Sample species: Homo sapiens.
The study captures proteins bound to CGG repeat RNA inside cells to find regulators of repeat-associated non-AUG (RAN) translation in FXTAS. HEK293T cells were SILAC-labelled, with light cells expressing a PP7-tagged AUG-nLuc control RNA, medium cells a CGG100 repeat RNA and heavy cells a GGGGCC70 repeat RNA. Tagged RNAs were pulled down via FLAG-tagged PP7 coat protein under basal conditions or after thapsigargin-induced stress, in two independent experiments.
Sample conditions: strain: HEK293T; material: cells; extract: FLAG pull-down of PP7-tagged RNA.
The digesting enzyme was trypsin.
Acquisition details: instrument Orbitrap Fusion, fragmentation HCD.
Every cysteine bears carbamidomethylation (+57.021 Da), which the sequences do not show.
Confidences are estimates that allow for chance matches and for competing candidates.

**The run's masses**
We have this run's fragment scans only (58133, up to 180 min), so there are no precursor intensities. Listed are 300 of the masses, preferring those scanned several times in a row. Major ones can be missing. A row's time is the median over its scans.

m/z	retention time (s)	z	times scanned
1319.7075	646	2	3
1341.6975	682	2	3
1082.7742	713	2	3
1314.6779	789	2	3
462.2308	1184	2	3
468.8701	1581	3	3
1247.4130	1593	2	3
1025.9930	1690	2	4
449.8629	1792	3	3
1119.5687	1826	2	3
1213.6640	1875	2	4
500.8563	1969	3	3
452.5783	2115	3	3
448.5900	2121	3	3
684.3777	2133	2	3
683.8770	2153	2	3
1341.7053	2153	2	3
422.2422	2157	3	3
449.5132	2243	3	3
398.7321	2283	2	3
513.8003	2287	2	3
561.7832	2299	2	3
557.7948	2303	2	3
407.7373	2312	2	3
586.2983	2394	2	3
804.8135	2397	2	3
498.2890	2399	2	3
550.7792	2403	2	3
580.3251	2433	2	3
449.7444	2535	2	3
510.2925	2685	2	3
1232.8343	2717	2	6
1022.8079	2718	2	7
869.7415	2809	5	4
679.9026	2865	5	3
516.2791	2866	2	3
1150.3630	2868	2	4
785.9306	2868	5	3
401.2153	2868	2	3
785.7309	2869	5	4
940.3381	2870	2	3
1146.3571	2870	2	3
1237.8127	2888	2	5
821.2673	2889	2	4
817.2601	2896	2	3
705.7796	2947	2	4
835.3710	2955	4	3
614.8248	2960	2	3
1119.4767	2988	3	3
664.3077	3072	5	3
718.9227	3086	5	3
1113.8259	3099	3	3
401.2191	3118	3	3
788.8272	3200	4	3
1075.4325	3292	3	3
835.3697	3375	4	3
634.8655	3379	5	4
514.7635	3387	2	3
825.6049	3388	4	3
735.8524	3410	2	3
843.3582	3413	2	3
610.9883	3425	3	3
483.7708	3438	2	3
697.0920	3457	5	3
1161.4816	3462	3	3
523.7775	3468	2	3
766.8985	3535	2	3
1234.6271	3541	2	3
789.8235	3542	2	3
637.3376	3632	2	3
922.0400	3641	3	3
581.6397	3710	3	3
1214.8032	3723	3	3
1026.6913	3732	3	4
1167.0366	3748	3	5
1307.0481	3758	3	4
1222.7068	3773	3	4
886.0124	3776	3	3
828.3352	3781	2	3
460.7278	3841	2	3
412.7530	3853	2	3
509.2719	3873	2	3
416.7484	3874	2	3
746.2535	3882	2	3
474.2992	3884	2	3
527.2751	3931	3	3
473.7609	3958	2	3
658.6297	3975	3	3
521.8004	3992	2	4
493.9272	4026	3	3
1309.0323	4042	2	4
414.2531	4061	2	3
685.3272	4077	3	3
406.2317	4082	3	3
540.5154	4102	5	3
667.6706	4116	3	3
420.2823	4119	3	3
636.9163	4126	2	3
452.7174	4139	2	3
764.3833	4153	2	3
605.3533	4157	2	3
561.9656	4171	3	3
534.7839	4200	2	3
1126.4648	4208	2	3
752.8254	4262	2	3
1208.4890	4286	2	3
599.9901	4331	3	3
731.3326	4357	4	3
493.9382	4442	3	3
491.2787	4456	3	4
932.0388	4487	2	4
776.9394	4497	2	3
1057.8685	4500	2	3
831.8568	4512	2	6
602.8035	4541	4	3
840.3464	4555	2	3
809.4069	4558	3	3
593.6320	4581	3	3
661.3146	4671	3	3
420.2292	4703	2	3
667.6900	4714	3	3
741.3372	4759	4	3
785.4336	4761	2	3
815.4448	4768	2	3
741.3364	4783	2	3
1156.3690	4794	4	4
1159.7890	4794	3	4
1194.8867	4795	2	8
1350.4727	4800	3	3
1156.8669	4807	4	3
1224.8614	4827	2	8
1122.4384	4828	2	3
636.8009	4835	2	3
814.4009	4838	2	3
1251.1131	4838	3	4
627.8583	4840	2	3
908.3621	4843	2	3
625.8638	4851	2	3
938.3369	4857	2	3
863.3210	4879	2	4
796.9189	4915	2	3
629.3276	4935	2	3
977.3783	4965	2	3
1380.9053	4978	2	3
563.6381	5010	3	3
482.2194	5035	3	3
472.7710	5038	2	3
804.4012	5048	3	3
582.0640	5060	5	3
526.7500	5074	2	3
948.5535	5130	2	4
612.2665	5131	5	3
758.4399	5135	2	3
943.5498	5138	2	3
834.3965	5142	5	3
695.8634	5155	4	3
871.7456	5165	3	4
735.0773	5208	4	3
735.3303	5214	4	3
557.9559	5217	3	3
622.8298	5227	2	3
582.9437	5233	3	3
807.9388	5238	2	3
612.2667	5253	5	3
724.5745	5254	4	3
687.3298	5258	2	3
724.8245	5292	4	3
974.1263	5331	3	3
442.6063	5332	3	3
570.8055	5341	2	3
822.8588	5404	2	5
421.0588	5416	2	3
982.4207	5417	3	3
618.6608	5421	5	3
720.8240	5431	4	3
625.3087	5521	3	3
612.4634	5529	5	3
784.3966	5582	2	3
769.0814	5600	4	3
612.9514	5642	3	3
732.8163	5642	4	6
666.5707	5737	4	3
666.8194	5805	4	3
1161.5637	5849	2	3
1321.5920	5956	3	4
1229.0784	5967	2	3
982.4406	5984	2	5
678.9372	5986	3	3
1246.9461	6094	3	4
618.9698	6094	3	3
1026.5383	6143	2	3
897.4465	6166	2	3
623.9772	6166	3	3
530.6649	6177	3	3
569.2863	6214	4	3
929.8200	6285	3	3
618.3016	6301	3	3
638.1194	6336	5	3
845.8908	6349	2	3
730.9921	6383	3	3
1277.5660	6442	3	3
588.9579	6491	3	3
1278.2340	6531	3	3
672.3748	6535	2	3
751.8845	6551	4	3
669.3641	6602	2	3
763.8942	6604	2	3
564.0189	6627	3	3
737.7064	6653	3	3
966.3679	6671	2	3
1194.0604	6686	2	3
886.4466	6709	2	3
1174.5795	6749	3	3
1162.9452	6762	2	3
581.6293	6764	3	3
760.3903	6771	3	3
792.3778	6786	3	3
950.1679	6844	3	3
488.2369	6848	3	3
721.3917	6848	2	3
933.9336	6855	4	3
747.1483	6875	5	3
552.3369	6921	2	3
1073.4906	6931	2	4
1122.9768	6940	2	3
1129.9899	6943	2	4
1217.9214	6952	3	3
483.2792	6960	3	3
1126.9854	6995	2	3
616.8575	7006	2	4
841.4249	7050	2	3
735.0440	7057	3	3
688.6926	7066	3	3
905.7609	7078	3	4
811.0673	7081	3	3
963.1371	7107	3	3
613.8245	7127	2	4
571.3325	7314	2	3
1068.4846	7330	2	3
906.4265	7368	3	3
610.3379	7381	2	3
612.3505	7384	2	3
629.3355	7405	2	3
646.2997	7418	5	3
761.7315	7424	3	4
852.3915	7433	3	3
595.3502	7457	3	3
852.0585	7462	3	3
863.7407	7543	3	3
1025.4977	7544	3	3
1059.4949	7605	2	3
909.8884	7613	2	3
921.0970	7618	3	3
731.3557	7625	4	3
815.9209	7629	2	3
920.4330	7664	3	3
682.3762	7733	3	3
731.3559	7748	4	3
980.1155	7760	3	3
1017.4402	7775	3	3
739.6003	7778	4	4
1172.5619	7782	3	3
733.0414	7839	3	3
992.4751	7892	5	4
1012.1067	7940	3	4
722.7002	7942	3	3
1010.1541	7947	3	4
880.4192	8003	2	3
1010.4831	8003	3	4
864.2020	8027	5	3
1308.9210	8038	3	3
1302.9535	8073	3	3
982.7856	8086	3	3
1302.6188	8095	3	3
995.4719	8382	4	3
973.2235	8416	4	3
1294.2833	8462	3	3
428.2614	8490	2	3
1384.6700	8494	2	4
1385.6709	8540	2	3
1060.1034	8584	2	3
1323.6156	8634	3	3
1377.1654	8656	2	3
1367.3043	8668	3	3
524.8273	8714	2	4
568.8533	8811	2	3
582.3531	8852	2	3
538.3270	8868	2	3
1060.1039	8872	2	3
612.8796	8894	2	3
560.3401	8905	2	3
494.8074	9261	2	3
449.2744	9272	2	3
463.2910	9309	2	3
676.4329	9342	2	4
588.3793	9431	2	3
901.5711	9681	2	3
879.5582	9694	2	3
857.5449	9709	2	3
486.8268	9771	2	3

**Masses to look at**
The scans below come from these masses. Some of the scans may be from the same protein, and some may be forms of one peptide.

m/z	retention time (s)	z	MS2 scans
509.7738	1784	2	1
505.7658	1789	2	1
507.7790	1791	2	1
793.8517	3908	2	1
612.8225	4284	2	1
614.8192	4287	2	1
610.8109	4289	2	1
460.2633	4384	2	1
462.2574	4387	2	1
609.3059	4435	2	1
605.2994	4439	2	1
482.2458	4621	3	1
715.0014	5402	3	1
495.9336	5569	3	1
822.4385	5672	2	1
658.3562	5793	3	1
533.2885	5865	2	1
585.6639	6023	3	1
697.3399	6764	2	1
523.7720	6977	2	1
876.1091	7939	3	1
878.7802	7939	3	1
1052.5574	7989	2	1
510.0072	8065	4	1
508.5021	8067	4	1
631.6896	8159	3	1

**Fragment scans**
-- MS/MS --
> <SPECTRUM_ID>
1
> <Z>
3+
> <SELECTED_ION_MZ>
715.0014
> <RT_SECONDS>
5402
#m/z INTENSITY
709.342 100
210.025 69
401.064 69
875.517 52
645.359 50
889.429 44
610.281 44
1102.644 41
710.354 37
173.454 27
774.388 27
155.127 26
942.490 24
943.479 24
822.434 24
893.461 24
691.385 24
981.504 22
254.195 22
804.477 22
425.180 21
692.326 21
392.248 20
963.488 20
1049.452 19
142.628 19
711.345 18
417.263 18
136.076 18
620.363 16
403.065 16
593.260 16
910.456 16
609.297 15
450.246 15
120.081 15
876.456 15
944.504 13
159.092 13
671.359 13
Ion assignments:
- 155.127: y1 +K(+8.01)
- 254.195: y2 +V
- 417.263: y3 +Y
- 645.359: y5 +PM
- 774.388: y6 +E
- 889.429: y7 +D
- 1049.452: y8 +C
- 450.246: b4
- 610.281: b5 +C
- 709.342: b6 +V
- 822.434: b7 +L
- 893.461: b8 +A
- 593.260: b5-NH3
- 692.326: b6-NH3
- 876.456: b8-NH3
- 963.488: b9-NH3
- 136.076: immonium Y
Proposed peptide: QAHLCVLASNCDEPMYVK(+8.01), probability 99%
Source protein: Small ribosomal subunit protein eS12 (RPS12, P25398)

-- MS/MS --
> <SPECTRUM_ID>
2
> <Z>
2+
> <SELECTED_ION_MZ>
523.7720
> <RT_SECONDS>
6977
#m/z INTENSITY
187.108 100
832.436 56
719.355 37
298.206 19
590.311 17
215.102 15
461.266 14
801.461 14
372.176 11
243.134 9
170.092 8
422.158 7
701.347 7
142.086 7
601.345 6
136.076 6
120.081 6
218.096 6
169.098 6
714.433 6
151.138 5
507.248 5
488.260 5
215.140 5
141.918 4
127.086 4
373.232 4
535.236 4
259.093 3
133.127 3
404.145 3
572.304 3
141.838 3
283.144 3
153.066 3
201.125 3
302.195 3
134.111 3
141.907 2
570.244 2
Ion assignments:
- 151.138: y1 +K(+4.03)
- 298.206: y2 +F
- 461.266: y3 +Y
- 590.311: y4 +E
- 719.355: y5 +E
- 832.436: y6 +I
- 215.102: b2 +DV
- 133.127: y1-H2O
- 134.111: y1-NH3
- 572.304: y4-H2O
- 701.347: y5-H2O
- 187.108: a2
- 215.140: int IE-CO
- 243.134: int IE
- 259.093: int EE
- 372.176: int IEE
- 404.145: int EEY-H2O
- 422.158: int EEY
- 535.236: int IEEY
- 120.081: immonium F
- 136.076: immonium Y
Proposed peptide: DVIEEYFK(+4.03), probability 99%
Source protein: Small ribosomal subunit protein eS12 (RPS12, P25398)

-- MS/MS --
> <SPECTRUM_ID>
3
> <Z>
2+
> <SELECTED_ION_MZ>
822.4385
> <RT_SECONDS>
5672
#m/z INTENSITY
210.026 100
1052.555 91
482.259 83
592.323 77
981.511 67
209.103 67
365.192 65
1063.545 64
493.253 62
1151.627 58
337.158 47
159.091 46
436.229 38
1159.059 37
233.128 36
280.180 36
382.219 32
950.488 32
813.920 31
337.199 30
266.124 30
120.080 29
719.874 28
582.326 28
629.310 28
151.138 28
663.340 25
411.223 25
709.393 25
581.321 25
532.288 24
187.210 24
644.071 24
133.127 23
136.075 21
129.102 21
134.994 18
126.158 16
Ion assignments:
- 151.138: y1 +K(+4.03)
- 280.180: y2 +E
- 411.223: y3 +M
- 482.259: y4 +A
- 581.321: y5 +V
- 981.511: y9
- 1052.555: y10 +A
- 1151.627: y11 +V
- 365.192: b4
- 493.253: b5 +Q
- 592.323: b6 +V
- 950.488: b10
- 1063.545: b11 +L
- 532.288: b11++
- 133.127: y1-H2O
- 337.199: a4
- 813.920: precursor-NH3++
- 266.124: int HQ
- 436.229: int LGHQ
Proposed peptide: GLGHQVATDALVAMEK(+4.03), probability 99%
Source protein: RNA-splicing ligase RtcB homolog (RTCB, Q9Y3I0)

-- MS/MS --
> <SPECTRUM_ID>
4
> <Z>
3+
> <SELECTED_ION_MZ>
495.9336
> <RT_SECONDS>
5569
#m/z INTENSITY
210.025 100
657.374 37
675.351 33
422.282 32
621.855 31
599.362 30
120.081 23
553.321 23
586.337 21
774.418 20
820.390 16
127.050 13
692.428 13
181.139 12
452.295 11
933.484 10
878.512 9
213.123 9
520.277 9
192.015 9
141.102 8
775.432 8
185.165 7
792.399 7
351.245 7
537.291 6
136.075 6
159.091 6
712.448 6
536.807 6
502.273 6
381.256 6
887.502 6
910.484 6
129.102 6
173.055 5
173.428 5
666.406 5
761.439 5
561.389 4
Ion assignments:
- 181.139: y1 +R(+6.02)
- 351.245: y3 +AV
- 422.282: y4 +A
- 553.321: y5 +M
- 666.406: y6 +L
- 910.484: y8 +DE
- 536.807: y9++ +R(+6.02)
- 586.337: y10++ +V
- 621.855: y11++ +A
- 657.374: y12++ +A
- 173.055: b2 +GD
- 820.390: b8
- 933.484: b9 +L
- 792.399: a8
Proposed peptide: GDAAVR(+6.02)DELMAAVR(+6.02), probability 99%
Source protein: 26S proteasome non-ATPase regulatory subunit 6 (PSMD6, Q15008)

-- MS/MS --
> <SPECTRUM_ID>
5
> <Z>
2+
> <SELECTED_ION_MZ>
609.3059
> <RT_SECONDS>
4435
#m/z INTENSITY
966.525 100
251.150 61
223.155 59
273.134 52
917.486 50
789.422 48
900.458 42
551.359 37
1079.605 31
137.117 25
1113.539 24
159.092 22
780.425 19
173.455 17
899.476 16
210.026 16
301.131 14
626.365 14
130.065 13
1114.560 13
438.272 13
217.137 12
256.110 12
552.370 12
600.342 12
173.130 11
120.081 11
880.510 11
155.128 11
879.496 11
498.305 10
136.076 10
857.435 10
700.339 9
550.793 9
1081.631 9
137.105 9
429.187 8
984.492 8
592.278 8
Ion assignments:
- 155.128: y1 +K(+8.01)
- 498.305: y4 +ETI
- 626.365: y5 +Q
- 789.422: y6 +Y
- 917.486: y7 +Q
- 301.131: b2 +NW
- 429.187: b3 +Q
- 137.117: y1-H2O
- 899.476: y7-H2O
- 900.458: y7-NH3
- 273.134: a2
- 136.076: immonium Y
- 159.092: immonium W
Proposed peptide: NWQYQETIK(+8.01), probability 99%
Source protein: 26S proteasome non-ATPase regulatory subunit 6 (PSMD6, Q15008)

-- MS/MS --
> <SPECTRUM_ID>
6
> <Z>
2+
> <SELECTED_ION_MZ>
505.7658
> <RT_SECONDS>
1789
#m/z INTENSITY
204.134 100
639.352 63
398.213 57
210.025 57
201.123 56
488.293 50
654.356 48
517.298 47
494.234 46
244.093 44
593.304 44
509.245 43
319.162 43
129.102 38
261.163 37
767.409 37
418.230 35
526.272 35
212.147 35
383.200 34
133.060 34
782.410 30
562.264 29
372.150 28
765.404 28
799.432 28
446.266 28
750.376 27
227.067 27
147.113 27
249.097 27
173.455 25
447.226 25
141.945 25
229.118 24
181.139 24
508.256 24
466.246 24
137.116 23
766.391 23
Ion assignments:
- 147.113: y1 +K
- 204.134: y2 +G
- 319.162: y3 +D
- 418.230: y4 +V
- 517.298: y5 +V
- 654.356: y6 +H
- 782.410: y7 +Q
- 229.118: b2 +VE
- 494.234: b4 +QH
- 593.304: b5 +V
- 129.102: y1-H2O
- 383.200: y7-NH3++
- 447.226: y8-H2O++
- 201.123: a2
Proposed peptide: VEQHVVDGK, probability 99%
Source protein: RNA-splicing ligase RtcB homolog (RTCB, Q9Y3I0)

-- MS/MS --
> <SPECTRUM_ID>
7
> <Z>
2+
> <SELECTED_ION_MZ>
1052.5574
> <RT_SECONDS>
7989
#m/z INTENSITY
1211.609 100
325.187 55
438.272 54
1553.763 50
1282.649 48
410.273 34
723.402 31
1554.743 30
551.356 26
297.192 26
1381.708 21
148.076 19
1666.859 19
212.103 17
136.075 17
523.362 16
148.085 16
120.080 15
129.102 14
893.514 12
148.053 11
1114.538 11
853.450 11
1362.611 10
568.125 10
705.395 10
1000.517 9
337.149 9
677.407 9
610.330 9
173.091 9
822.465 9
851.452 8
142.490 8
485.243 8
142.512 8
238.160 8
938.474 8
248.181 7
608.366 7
Ion assignments:
- 238.160: y2 +GR(+6.02)
- 853.450: y8
- 1000.517: y9 +F
- 1211.609: y11 +PN
- 1282.649: y12 +A
- 1381.708: y13 +V
- 1553.763: y15 +GD
- 212.103: b3 +PGG
- 325.187: b4 +L
- 438.272: b5 +L
- 551.356: b6 +L
- 723.402: b8 +GD
- 822.465: b9 +V
- 893.514: b10 +A
- 1666.859: b17
- 705.395: b8-H2O
- 297.192: a4
- 410.273: a5
- 523.362: a6
- 120.080: immonium F
Proposed peptide: PGGLLLGDVAPNFEANTTVGR(+6.02), probability 99%
Source protein: Peroxiredoxin-6 (PRDX6, P30041)

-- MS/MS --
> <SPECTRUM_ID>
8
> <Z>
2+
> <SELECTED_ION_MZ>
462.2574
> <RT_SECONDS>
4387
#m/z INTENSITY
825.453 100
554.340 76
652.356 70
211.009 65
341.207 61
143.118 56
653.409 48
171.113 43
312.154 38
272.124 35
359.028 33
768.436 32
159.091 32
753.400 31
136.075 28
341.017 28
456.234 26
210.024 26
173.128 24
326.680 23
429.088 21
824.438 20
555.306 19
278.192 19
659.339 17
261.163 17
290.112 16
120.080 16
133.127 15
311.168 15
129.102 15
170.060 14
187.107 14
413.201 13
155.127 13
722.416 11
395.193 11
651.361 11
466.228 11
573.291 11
Ion assignments:
- 155.127: y1 +K(+8.01)
- 341.207: y2 +W
- 456.234: y3 +D
- 555.306: y4 +V
- 652.356: y5 +P
- 326.680: y5++
- 753.400: y6 +T
- 824.438: y7 +A
- 171.113: b2 +VA
- 143.118: a2
- 312.154: int PVD
- 413.201: int TPVD
- 159.091: immonium W
Proposed peptide: VATPVDWK(+8.01), probability 99%
Source protein: Peroxiredoxin-6 (PRDX6, P30041)

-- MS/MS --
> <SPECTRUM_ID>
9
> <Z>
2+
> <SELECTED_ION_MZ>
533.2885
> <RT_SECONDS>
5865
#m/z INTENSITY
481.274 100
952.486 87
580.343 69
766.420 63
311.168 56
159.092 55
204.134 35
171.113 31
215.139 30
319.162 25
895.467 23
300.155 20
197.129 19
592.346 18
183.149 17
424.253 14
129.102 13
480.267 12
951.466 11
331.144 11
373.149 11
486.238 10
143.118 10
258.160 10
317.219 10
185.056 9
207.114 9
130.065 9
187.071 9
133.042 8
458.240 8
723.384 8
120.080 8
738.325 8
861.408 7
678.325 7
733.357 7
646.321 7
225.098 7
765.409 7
Ion assignments:
- 311.168: y2 +CK(+4.03)
- 424.253: y3 +L
- 481.274: y4 +G
- 580.343: y5 +V
- 766.420: y6 +W
- 895.467: y7 +E
- 952.486: y8 +G
- 171.113: b2 +LG
- 300.155: b3 +E
- 486.238: b4 +W
- 143.118: a2
- 458.240: a4
- 187.071: int GE
- 331.144: int GLC
- 373.149: int GEW
- 133.042: immonium C(cam)
- 159.092: immonium W
Proposed peptide: LGEWVGLCK(+4.03), probability 99%
Source protein: Small ribosomal subunit protein eS12 (RPS12, P25398)

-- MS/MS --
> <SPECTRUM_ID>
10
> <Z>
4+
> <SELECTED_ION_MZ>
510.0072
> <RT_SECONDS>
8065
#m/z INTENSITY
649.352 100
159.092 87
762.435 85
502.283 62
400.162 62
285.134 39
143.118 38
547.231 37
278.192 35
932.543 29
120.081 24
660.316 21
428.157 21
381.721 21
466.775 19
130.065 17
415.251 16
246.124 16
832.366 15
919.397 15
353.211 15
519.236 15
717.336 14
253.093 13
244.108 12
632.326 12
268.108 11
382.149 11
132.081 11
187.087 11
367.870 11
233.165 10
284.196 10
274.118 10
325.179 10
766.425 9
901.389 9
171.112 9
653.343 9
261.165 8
Ion assignments:
- 278.192: y2 +PR(+6.02)
- 415.251: y3 +H
- 502.283: y4 +S
- 649.352: y5 +F
- 325.179: y5++
- 762.435: y6 +L
- 381.721: y6++
- 932.543: y8 +GI
- 466.775: y8++
- 285.134: b2 +FH
- 400.162: b3 +D
- 547.231: b4 +F
- 274.118: b4++
- 660.316: b5 +L
- 717.336: b6 +G
- 832.366: b7 +D
- 919.397: b8 +S
- 261.165: y2-NH3
- 632.326: y5-NH3
- 382.149: b3-H2O
- 901.389: b8-H2O
- 519.236: a4
- 143.118: int LG-CO
- 171.112: int LG
- 244.108: int WG
- 253.093: int HD
- 284.196: int GIL
- 120.081: immonium F
- 159.092: immonium W
Proposed peptide: FHDFLGDSWGILFSHPR(+6.02), probability 99%
Source protein: Peroxiredoxin-6 (PRDX6, P30041)

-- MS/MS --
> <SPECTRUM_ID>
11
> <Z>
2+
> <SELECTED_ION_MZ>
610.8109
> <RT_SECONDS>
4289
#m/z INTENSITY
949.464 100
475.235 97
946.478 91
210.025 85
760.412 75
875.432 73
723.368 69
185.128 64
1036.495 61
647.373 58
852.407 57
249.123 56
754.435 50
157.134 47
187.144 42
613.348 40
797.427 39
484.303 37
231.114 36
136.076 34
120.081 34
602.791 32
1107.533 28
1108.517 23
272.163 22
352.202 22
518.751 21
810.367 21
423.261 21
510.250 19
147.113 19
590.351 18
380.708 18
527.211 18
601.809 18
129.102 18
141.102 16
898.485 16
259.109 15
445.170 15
Ion assignments:
- 147.113: y1 +K
- 423.261: y3 +YL
- 723.368: y6 +GQD
- 852.407: y7 +E
- 949.464: y8 +P
- 475.235: y8++
- 1036.495: y9 +S
- 518.751: y9++
- 1107.533: y10 +A
- 185.128: b2 +IA
- 272.163: b3 +S
- 129.102: y1-H2O
- 157.134: a2
- 601.809: precursor-H2O++
- 527.211: int PEGQD
- 136.076: immonium Y
Proposed peptide: IASPEGQDYLK, probability 99%
Source protein: RNA-splicing ligase RtcB homolog (RTCB, Q9Y3I0)

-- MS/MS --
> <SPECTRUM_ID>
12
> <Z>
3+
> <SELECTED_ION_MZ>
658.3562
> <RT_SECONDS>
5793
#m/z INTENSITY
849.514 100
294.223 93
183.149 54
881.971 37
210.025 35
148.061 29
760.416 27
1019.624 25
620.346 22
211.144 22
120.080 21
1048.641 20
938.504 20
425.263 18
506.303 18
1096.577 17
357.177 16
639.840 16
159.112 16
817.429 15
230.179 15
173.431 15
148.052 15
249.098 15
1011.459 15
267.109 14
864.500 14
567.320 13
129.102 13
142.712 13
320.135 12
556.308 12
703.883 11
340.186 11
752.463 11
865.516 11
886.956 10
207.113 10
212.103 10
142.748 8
Ion assignments:
- 294.223: y2 +LR(+6.02)
- 506.303: y4 +PD
- 620.346: y5 +N
- 752.463: y6 +K(+4.03)
- 849.514: y7 +P
- 425.263: y7++
- 1019.624: y9 +GL
- 703.883: y12++ +EEE
- 760.416: y13++ +L
- 881.971: y15++ +EN
- 938.504: y16++ +L
- 211.144: b2 +PL
- 340.186: b3 +E
- 567.320: b5 +NL
- 1011.459: b9
- 183.149: a2
- 212.103: int NP
- 230.179: int PK(+4.03)
- 357.177: int LEN
Proposed peptide: PLENLEEEGLPK(+4.03)NPDLR(+6.02), probability 99%
Source protein: 26S proteasome non-ATPase regulatory subunit 6 (PSMD6, Q15008)

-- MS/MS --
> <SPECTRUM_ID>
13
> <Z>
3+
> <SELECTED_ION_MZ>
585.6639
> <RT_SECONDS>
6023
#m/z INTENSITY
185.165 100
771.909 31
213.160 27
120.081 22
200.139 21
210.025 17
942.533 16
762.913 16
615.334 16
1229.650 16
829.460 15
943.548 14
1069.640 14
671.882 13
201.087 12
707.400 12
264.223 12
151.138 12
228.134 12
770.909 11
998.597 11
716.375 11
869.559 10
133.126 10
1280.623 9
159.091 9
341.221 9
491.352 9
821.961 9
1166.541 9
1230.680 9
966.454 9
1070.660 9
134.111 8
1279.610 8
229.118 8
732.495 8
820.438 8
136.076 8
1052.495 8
Ion assignments:
- 151.138: y1 +K(+4.03)
- 264.223: y2 +I
- 491.352: y4 +NL
- 732.495: y6 +QI
- 869.559: y7 +H
- 998.597: y8 +E
- 1069.640: y9 +A
- 1229.650: y10 +C
- 615.334: y10++
- 671.882: y11++ +L
- 707.400: y12++ +A
- 771.909: y13++ +E
- 213.160: b2 +LV
- 133.126: y1-H2O
- 134.111: y1-NH3
- 762.913: y13-H2O++
- 185.165: a2
- 200.139: int IN-CO
- 201.087: int EA
- 228.134: int IN
- 229.118: int VE
- 341.221: int INL
Proposed peptide: LVEALCAEHQINLIK(+4.03), probability 99%
Source protein: Small ribosomal subunit protein eS12 (RPS12, P25398)

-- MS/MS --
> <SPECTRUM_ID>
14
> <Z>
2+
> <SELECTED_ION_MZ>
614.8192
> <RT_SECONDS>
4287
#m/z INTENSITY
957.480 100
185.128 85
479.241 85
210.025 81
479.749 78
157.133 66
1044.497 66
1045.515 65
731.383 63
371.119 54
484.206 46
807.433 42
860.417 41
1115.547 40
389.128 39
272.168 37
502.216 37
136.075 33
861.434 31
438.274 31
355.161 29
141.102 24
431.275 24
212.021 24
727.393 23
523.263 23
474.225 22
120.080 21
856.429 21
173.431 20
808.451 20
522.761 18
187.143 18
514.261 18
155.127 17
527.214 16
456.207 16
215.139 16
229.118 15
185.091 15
Compared with scan 11, the neutral mass is about 8.02 Da heavier. The peaks in common include that scan's b2. Moved by the same mass: scan 11's y1 to 155.127, y3 to 431.275, y6 to 731.383, y7 to 860.417, y8 to 957.480.
Ion assignments:
- 155.127: y1 +K(+8.01)
- 431.275: y3 +YL
- 731.383: y6 +GQD
- 860.417: y7 +E
- 957.480: y8 +P
- 479.241: y8++
- 1044.497: y9 +S
- 522.761: y9++
- 1115.547: y10 +A
- 185.128: b2 +IA
- 157.133: a2
- 185.091: int SP
- 527.214: int PEGQD
- 136.075: immonium Y
- 523.263: y9++ iso1
Proposed peptide: IASPEGQDYLK(+8.01), probability 99%
Source protein: RNA-splicing ligase RtcB homolog (RTCB, Q9Y3I0)

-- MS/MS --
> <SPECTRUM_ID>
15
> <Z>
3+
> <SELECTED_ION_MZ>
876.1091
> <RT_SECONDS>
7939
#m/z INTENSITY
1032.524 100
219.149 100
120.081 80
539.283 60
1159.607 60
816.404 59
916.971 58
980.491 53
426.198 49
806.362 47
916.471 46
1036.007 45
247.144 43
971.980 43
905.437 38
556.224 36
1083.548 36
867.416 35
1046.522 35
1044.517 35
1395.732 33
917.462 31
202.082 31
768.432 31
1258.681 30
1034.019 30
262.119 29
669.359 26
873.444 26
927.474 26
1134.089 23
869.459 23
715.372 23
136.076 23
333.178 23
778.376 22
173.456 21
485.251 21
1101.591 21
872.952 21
Ion assignments:
- 669.359: y6
- 768.432: y7 +V
- 1046.522: y9 +YD
- 1159.607: y10 +I
- 1258.681: y11 +V
- 1395.732: y12 +H
- 1032.524: y18++
- 247.144: b2 +VF
- 917.462: y16-H2O++
- 219.149: a2
- 556.224: int PDDLD
- 120.081: immonium F
- 136.076: immonium Y
Proposed peptide: VFNTTPDDLDLHVIYDVSHNIAK, probability 90%
Source protein: RNA-splicing ligase RtcB homolog (RTCB, Q9Y3I0)

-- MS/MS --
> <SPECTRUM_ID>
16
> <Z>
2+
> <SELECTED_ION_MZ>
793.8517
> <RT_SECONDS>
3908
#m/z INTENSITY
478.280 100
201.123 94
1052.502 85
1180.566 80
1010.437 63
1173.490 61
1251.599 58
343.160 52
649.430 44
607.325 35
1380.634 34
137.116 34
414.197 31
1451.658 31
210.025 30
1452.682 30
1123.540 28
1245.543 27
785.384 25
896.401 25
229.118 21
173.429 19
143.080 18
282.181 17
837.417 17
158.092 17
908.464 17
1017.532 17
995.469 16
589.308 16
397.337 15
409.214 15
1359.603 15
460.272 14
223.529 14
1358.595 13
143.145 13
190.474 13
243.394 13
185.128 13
Ion assignments:
- 478.280: y4
- 607.325: y5 +E
- 896.401: y7 +CE
- 1010.437: y8 +N
- 1173.490: y9 +Y
- 1358.595: y11 +NA
- 229.118: b2 +DI
- 343.160: b3 +N
- 414.197: b4 +A
- 460.272: y4-H2O
- 589.308: y5-H2O
- 201.123: a2
- 1359.603: y11 iso1
Proposed peptide: DINAYNCEEPTEK(+4.03), probability 99%
Source protein: Peroxiredoxin-6 (PRDX6, P30041)

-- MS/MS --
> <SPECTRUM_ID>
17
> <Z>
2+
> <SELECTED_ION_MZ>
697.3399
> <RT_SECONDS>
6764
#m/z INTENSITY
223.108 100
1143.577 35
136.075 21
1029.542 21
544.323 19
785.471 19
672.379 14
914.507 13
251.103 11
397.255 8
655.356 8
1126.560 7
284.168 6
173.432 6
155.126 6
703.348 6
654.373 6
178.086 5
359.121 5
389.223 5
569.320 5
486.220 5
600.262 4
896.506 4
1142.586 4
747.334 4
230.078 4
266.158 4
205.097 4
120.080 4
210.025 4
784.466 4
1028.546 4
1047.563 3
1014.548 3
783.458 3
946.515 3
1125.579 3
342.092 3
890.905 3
Ion assignments:
- 155.126: y1 +K(+8.01)
- 284.168: y2 +E
- 397.255: y3 +L
- 544.323: y4 +F
- 672.379: y5 +Q
- 785.471: y6 +L
- 914.507: y7 +E
- 1029.542: y8 +D
- 1143.577: y9 +N
- 251.103: b2 +SY
- 266.158: y2-H2O
- 654.373: y5-H2O
- 655.356: y5-NH3
- 896.506: y7-H2O
- 1125.579: y9-H2O
- 1126.560: y9-NH3
- 223.108: a2
- 230.078: int ND
- 359.121: int NDE
- 486.220: int DELQ
- 120.080: immonium F
- 136.075: immonium Y
Proposed peptide: SYNDELQFLEK(+8.01), probability 99%
Source protein: RNA-splicing ligase RtcB homolog (RTCB, Q9Y3I0)

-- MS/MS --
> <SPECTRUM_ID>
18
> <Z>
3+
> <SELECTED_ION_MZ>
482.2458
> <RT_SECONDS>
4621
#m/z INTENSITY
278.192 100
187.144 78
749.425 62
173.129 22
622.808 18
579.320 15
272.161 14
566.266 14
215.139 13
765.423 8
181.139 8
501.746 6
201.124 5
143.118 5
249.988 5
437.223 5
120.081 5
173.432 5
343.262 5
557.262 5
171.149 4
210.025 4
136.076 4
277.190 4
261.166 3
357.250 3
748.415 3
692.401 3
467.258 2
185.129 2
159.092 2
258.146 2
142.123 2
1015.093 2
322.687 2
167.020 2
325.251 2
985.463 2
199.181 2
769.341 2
Ion assignments:
- 181.139: y1 +R(+6.02)
- 343.262: y2 +R(+6.02)
- 322.687: y4++ +WD
- 437.223: y7++ +GGD
- 501.746: y8++ +E
- 566.266: y9++ +E
- 622.808: y10++ +I
- 201.124: b2 +SL
- 325.251: y2-H2O
- 985.463: y8-NH3
- 557.262: y9-H2O++
- 173.129: a2
- 159.092: immonium W
Proposed peptide: SLIEEGGDWDR(+6.02)R(+6.02), probability 99%
Source protein: 26S proteasome non-ATPase regulatory subunit 6 (PSMD6, Q15008)

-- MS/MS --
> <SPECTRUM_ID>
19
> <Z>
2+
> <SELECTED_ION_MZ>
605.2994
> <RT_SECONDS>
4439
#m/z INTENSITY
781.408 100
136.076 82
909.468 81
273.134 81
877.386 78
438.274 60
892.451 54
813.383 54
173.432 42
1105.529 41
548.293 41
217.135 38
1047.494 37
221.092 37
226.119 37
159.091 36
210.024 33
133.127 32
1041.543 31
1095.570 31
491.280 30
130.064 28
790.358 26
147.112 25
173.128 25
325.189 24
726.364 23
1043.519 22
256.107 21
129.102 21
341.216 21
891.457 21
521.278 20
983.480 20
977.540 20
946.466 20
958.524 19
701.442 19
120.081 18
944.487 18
Compared with scan 5, the neutral mass is about 8.01 Da lighter. Shifted by that mass: scan 5's y1 to 147.112, y6 to 781.408, y7 to 909.468.
Ion assignments:
- 147.112: y1 +K
- 781.408: y6
- 909.468: y7 +Q
- 129.102: y1-H2O
- 891.457: y7-H2O
- 892.451: y7-NH3
- 273.134: a2
- 136.076: immonium Y
- 159.091: immonium W
Proposed peptide: NWQYQETIK, probability 90%
Source protein: 26S proteasome non-ATPase regulatory subunit 6 (PSMD6, Q15008)

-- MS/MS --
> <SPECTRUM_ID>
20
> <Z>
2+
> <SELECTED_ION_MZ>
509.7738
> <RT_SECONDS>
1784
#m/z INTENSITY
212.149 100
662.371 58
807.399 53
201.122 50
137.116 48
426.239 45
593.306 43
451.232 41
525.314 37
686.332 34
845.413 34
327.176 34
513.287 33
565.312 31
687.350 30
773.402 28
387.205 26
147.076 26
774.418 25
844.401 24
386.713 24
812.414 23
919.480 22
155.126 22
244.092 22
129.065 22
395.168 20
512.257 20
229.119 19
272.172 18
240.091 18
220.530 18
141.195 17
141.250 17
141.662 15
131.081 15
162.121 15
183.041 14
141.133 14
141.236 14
Against scan 6, this peptide measures about 8.02 Da heavier. The peaks in common include that scan's b2 and b5. Shifted by that mass: that scan's y1 to 155.126, y2 to 212.149, y3 to 327.176, y4 to 426.239, y5 to 525.314.
Ion assignments:
- 155.126: y1 +K(+8.01)
- 212.149: y2 +G
- 327.176: y3 +D
- 426.239: y4 +V
- 525.314: y5 +V
- 662.371: y6 +H
- 919.480: y8 +EQ
- 229.119: b2 +VE
- 593.306: b5 +QHV
- 807.399: b7 +VD
- 137.116: y1-H2O
- 773.402: y7-NH3
- 386.713: y7-H2O++
- 387.205: y7-NH3++
- 451.232: y8-H2O++
- 201.122: a2
- 565.312: a5
- 395.168: int EQH
Proposed peptide: VEQHVVDGK(+8.01), probability 99%
Source protein: RNA-splicing ligase RtcB homolog (RTCB, Q9Y3I0)

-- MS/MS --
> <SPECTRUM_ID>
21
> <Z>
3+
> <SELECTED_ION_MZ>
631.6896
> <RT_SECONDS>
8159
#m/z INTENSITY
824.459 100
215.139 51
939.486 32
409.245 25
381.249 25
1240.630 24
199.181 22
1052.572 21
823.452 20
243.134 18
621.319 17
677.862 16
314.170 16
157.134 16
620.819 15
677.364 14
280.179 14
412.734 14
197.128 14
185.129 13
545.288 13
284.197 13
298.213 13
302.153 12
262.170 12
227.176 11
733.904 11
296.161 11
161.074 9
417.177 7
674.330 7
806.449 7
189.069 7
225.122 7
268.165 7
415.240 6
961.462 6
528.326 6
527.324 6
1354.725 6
Ion assignments:
- 280.179: y2 +EK(+4.03)
- 527.324: y4 +K(+4.03)D
- 824.459: y7 +PAE
- 412.734: y7++
- 939.486: y8 +D
- 1052.572: y9 +L
- 1240.630: y11 +GM
- 620.819: y11++
- 677.364: y12++ +L
- 733.904: y13++ +L
- 243.134: b2 +EL
- 314.170: b3 +A
- 262.170: y2-H2O
- 806.449: y7-H2O
- 225.122: b2-H2O
- 296.161: b3-H2O
- 409.245: b4-H2O
- 215.139: a2
- 157.134: int LA-CO
- 161.074: int GM-CO
- 185.129: int LA
- 189.069: int GM
- 199.181: int IL-CO
- 227.176: int IL
- 284.197: int LLG
- 298.213: int LAI
- 302.153: int LGM
- 415.240: int LLGM
- 417.177: int GMLD
- 545.288: int PAEK(+4.03)D
- 674.330: int PAEK(+4.03)DE
- 621.319: y11++ iso1
- 677.862: y12++ iso1
Proposed peptide: ELAILLGMLDPAEK(+4.03)DEK(+4.03), probability 99%
Source protein: Peroxiredoxin-6 (PRDX6, P30041)

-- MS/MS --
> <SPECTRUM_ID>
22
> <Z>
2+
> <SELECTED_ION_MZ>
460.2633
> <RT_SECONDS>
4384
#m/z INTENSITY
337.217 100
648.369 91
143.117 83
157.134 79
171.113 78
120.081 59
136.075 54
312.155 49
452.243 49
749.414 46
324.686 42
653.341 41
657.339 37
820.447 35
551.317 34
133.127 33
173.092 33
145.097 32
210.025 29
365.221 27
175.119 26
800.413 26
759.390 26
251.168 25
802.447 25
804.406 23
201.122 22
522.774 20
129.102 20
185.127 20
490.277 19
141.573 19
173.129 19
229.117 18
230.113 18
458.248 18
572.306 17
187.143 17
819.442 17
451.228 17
Compared with scan 8, this peptide measures about 3.99 Da lighter. Recurring here: scan 8's b2. Moved by the same mass, divided by the ion's charge: that scan's y2 to 337.217, y3 to 452.243, y4 to 551.317, y5 to 648.369, y5++ to 324.686.
Ion assignments:
- 337.217: y2 +WK(+4.03)
- 452.243: y3 +D
- 551.317: y4 +V
- 648.369: y5 +P
- 324.686: y5++
- 749.414: y6 +T
- 820.447: y7 +A
- 171.113: b2 +VA
- 133.127: y1-H2O
- 802.447: y7-H2O
- 143.117: a2
- 145.097: int AT-CO
- 173.092: int AT
- 312.155: int PVD
Proposed peptide: VATPVDWK(+4.03), probability 99%
Source protein: Peroxiredoxin-6 (PRDX6, P30041)

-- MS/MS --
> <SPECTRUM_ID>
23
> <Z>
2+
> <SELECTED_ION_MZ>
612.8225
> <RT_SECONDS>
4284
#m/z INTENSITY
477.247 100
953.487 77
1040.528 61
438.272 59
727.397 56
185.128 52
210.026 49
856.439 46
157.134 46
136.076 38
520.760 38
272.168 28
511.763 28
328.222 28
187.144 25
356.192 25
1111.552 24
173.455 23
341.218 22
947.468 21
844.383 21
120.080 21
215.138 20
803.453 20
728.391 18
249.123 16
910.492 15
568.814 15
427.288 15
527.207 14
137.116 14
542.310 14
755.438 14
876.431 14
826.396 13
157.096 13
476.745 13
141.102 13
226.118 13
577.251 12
Against scan 11, the neutral mass is about 4.02 Da heavier. Recurring here: that scan's b2. Shifted by that mass, divided by the ion's charge: scan 11's y3 to 427.288, y6 to 727.397, y7 to 856.439, y8 to 953.487, y8++ to 477.247.
Ion assignments:
- 427.288: y3 +YLK(+4.03)
- 542.310: y4 +D
- 727.397: y6 +GQ
- 856.439: y7 +E
- 953.487: y8 +P
- 477.247: y8++
- 1040.528: y9 +S
- 520.760: y9++
- 1111.552: y10 +A
- 185.128: b2 +IA
- 511.763: y9-H2O++
- 157.134: a2
- 527.207: int PEGQD
- 136.076: immonium Y
Proposed peptide: IASPEGQDYLK(+4.03), probability 99%
Source protein: RNA-splicing ligase RtcB homolog (RTCB, Q9Y3I0)

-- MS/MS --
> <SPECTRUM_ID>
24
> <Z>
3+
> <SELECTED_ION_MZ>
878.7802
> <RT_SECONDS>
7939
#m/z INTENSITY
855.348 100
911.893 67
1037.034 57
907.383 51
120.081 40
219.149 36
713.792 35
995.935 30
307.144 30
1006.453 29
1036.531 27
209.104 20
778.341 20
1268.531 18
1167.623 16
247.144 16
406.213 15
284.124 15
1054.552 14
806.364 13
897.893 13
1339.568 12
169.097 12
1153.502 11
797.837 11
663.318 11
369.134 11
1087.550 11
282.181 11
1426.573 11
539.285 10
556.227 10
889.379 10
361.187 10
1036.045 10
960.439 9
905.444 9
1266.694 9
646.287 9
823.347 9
Against scan 15, the neutral mass is about 8.01 Da heavier. Recurring here: scan 15's b2. Shifted by that mass, divided by the ion's charge: scan 15's y10 to 1167.623, y11 to 1266.694, y18++ to 1036.531.
Ion assignments:
- 1167.623: y10
- 1266.694: y11 +V
- 1036.531: y18++
- 247.144: b2 +VF
- 361.187: b3 +N
- 219.149: a2
- 120.081: immonium F
- 1037.034: y18++ iso1
Proposed peptide: VFNTTPDDLDLHVIYDVSHNIAK(+8.01), probability 90%
Source protein: RNA-splicing ligase RtcB homolog (RTCB, Q9Y3I0)

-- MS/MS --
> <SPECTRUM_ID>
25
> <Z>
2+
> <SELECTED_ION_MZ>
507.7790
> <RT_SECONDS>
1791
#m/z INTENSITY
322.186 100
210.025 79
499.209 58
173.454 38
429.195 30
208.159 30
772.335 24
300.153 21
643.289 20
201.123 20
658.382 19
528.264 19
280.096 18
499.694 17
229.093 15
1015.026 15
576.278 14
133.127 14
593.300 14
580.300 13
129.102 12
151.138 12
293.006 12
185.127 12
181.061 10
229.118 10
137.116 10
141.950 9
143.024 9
Compared with scan 6, this peptide measures about 4.03 Da heavier. Shared peaks include scan 6's b2 and b5. Moved by the same mass: that scan's y1 to 151.138, y2 to 208.159, y6 to 658.382.
Ion assignments:
- 151.138: y1 +K(+4.03)
- 208.159: y2 +G
- 658.382: y6
- 229.118: b2 +VE
- 593.300: b5 +QHV
- 133.127: y1-H2O
- 576.278: b5-NH3
- 201.123: a2
Proposed peptide: VEQHVVDGK(+4.03), probability 99%
Source protein: RNA-splicing ligase RtcB homolog (RTCB, Q9Y3I0)

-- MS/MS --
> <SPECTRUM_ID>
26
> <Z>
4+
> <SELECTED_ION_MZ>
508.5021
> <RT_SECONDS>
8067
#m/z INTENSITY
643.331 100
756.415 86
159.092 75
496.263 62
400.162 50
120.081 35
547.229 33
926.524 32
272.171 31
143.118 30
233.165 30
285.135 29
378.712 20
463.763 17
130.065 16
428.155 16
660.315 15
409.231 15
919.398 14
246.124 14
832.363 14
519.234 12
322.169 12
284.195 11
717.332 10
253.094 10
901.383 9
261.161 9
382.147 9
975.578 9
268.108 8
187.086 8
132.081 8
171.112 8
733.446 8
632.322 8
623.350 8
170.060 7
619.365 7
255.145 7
Against scan 10, this peptide measures about 6.02 Da lighter. The peaks in common include that scan's b2, b3, b4, b5, b6, b7 and b8. Shifted by that mass, divided by the ion's charge: scan 10's y2 to 272.171, y3 to 409.231, y4 to 496.263, y5 to 643.331, y5++ to 322.169.
Ion assignments:
- 272.171: y2 +PR
- 409.231: y3 +H
- 496.263: y4 +S
- 643.331: y5 +F
- 322.169: y5++
- 756.415: y6 +L
- 378.712: y6++
- 926.524: y8 +GI
- 463.763: y8++
- 285.135: b2 +FH
- 400.162: b3 +D
- 547.229: b4 +F
- 660.315: b5 +L
- 717.332: b6 +G
- 832.363: b7 +D
- 919.398: b8 +S
- 255.145: y2-NH3
- 382.147: b3-H2O
- 901.383: b8-H2O
- 519.234: a4
- 632.322: a5
- 143.118: int LG-CO
- 171.112: int LG
- 233.165: int FL-CO
- 253.094: int HD
- 261.161: int FL
- 284.195: int GIL
- 120.081: immonium F
- 159.092: immonium W
Proposed peptide: FHDFLGDSWGILFSHPR, probability 99%
Source protein: Peroxiredoxin-6 (PRDX6, P30041)

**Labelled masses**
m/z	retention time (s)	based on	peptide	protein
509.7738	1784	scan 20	VEQHVVDGK(+8.01)	RTCB
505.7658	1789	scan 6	VEQHVVDGK	RTCB
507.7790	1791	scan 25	VEQHVVDGK(+4.03)	RTCB
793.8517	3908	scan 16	DINAYNCEEPTEK(+4.03)	PRDX6
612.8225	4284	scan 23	IASPEGQDYLK(+4.03)	RTCB
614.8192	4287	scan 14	IASPEGQDYLK(+8.01)	RTCB
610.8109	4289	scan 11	IASPEGQDYLK	RTCB
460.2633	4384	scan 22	VATPVDWK(+4.03)	PRDX6
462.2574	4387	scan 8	VATPVDWK(+8.01)	PRDX6
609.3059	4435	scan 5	NWQYQETIK(+8.01)	PSMD6
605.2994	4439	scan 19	NWQYQETIK	PSMD6
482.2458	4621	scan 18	SLIEEGGDWDR(+6.02)R(+6.02)	PSMD6
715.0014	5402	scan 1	QAHLCVLASNCDEPMYVK(+8.01)	RPS12
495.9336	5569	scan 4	GDAAVR(+6.02)DELMAAVR(+6.02)	PSMD6
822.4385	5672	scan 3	GLGHQVATDALVAMEK(+4.03)	RTCB
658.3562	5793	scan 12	PLENLEEEGLPK(+4.03)NPDLR(+6.02)	PSMD6
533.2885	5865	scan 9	LGEWVGLCK(+4.03)	RPS12
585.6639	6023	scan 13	LVEALCAEHQINLIK(+4.03)	RPS12
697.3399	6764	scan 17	SYNDELQFLEK(+8.01)	RTCB
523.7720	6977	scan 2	DVIEEYFK(+4.03)	RPS12
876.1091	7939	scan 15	VFNTTPDDLDLHVIYDVSHNIAK	RTCB
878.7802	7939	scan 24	VFNTTPDDLDLHVIYDVSHNIAK(+8.01)	RTCB
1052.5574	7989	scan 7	PGGLLLGDVAPNFEANTTVGR(+6.02)	PRDX6
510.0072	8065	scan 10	FHDFLGDSWGILFSHPR(+6.02)	PRDX6
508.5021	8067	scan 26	FHDFLGDSWGILFSHPR	PRDX6
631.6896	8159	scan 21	ELAILLGMLDPAEK(+4.03)DEK(+4.03)	PRDX6

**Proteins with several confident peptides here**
- Scans 1, 2, 9 and 13: 4 peptides of Small ribosomal subunit protein eS12 (RPS12, P25398). These scans cover residues 46-78, 85-93 and 122-129 of its 132 residues.
- Scans 3, 6, 11, 14, 15, 17, 20, 23, 24 and 25: 5 peptides of RNA-splicing ligase RtcB homolog (RTCB, Q9Y3I0). These scans cover residues 4-14, 264-279, 298-308 and 335-366 of its 505 residues.
- Scans 4, 5, 12, 18 and 19: 4 peptides of 26S proteasome non-ATPase regulatory subunit 6 (PSMD6, Q15008). These scans cover residues 2-18, 33-46, 166-177 and 363-371 of its 389 residues.
- Scans 7, 8, 10, 16, 21, 22 and 26: 5 peptides of Peroxiredoxin-6 (PRDX6, P30041). These scans cover residues 2-22, 25-41, 85-97, 109-125 and 175-182 of its 224 residues.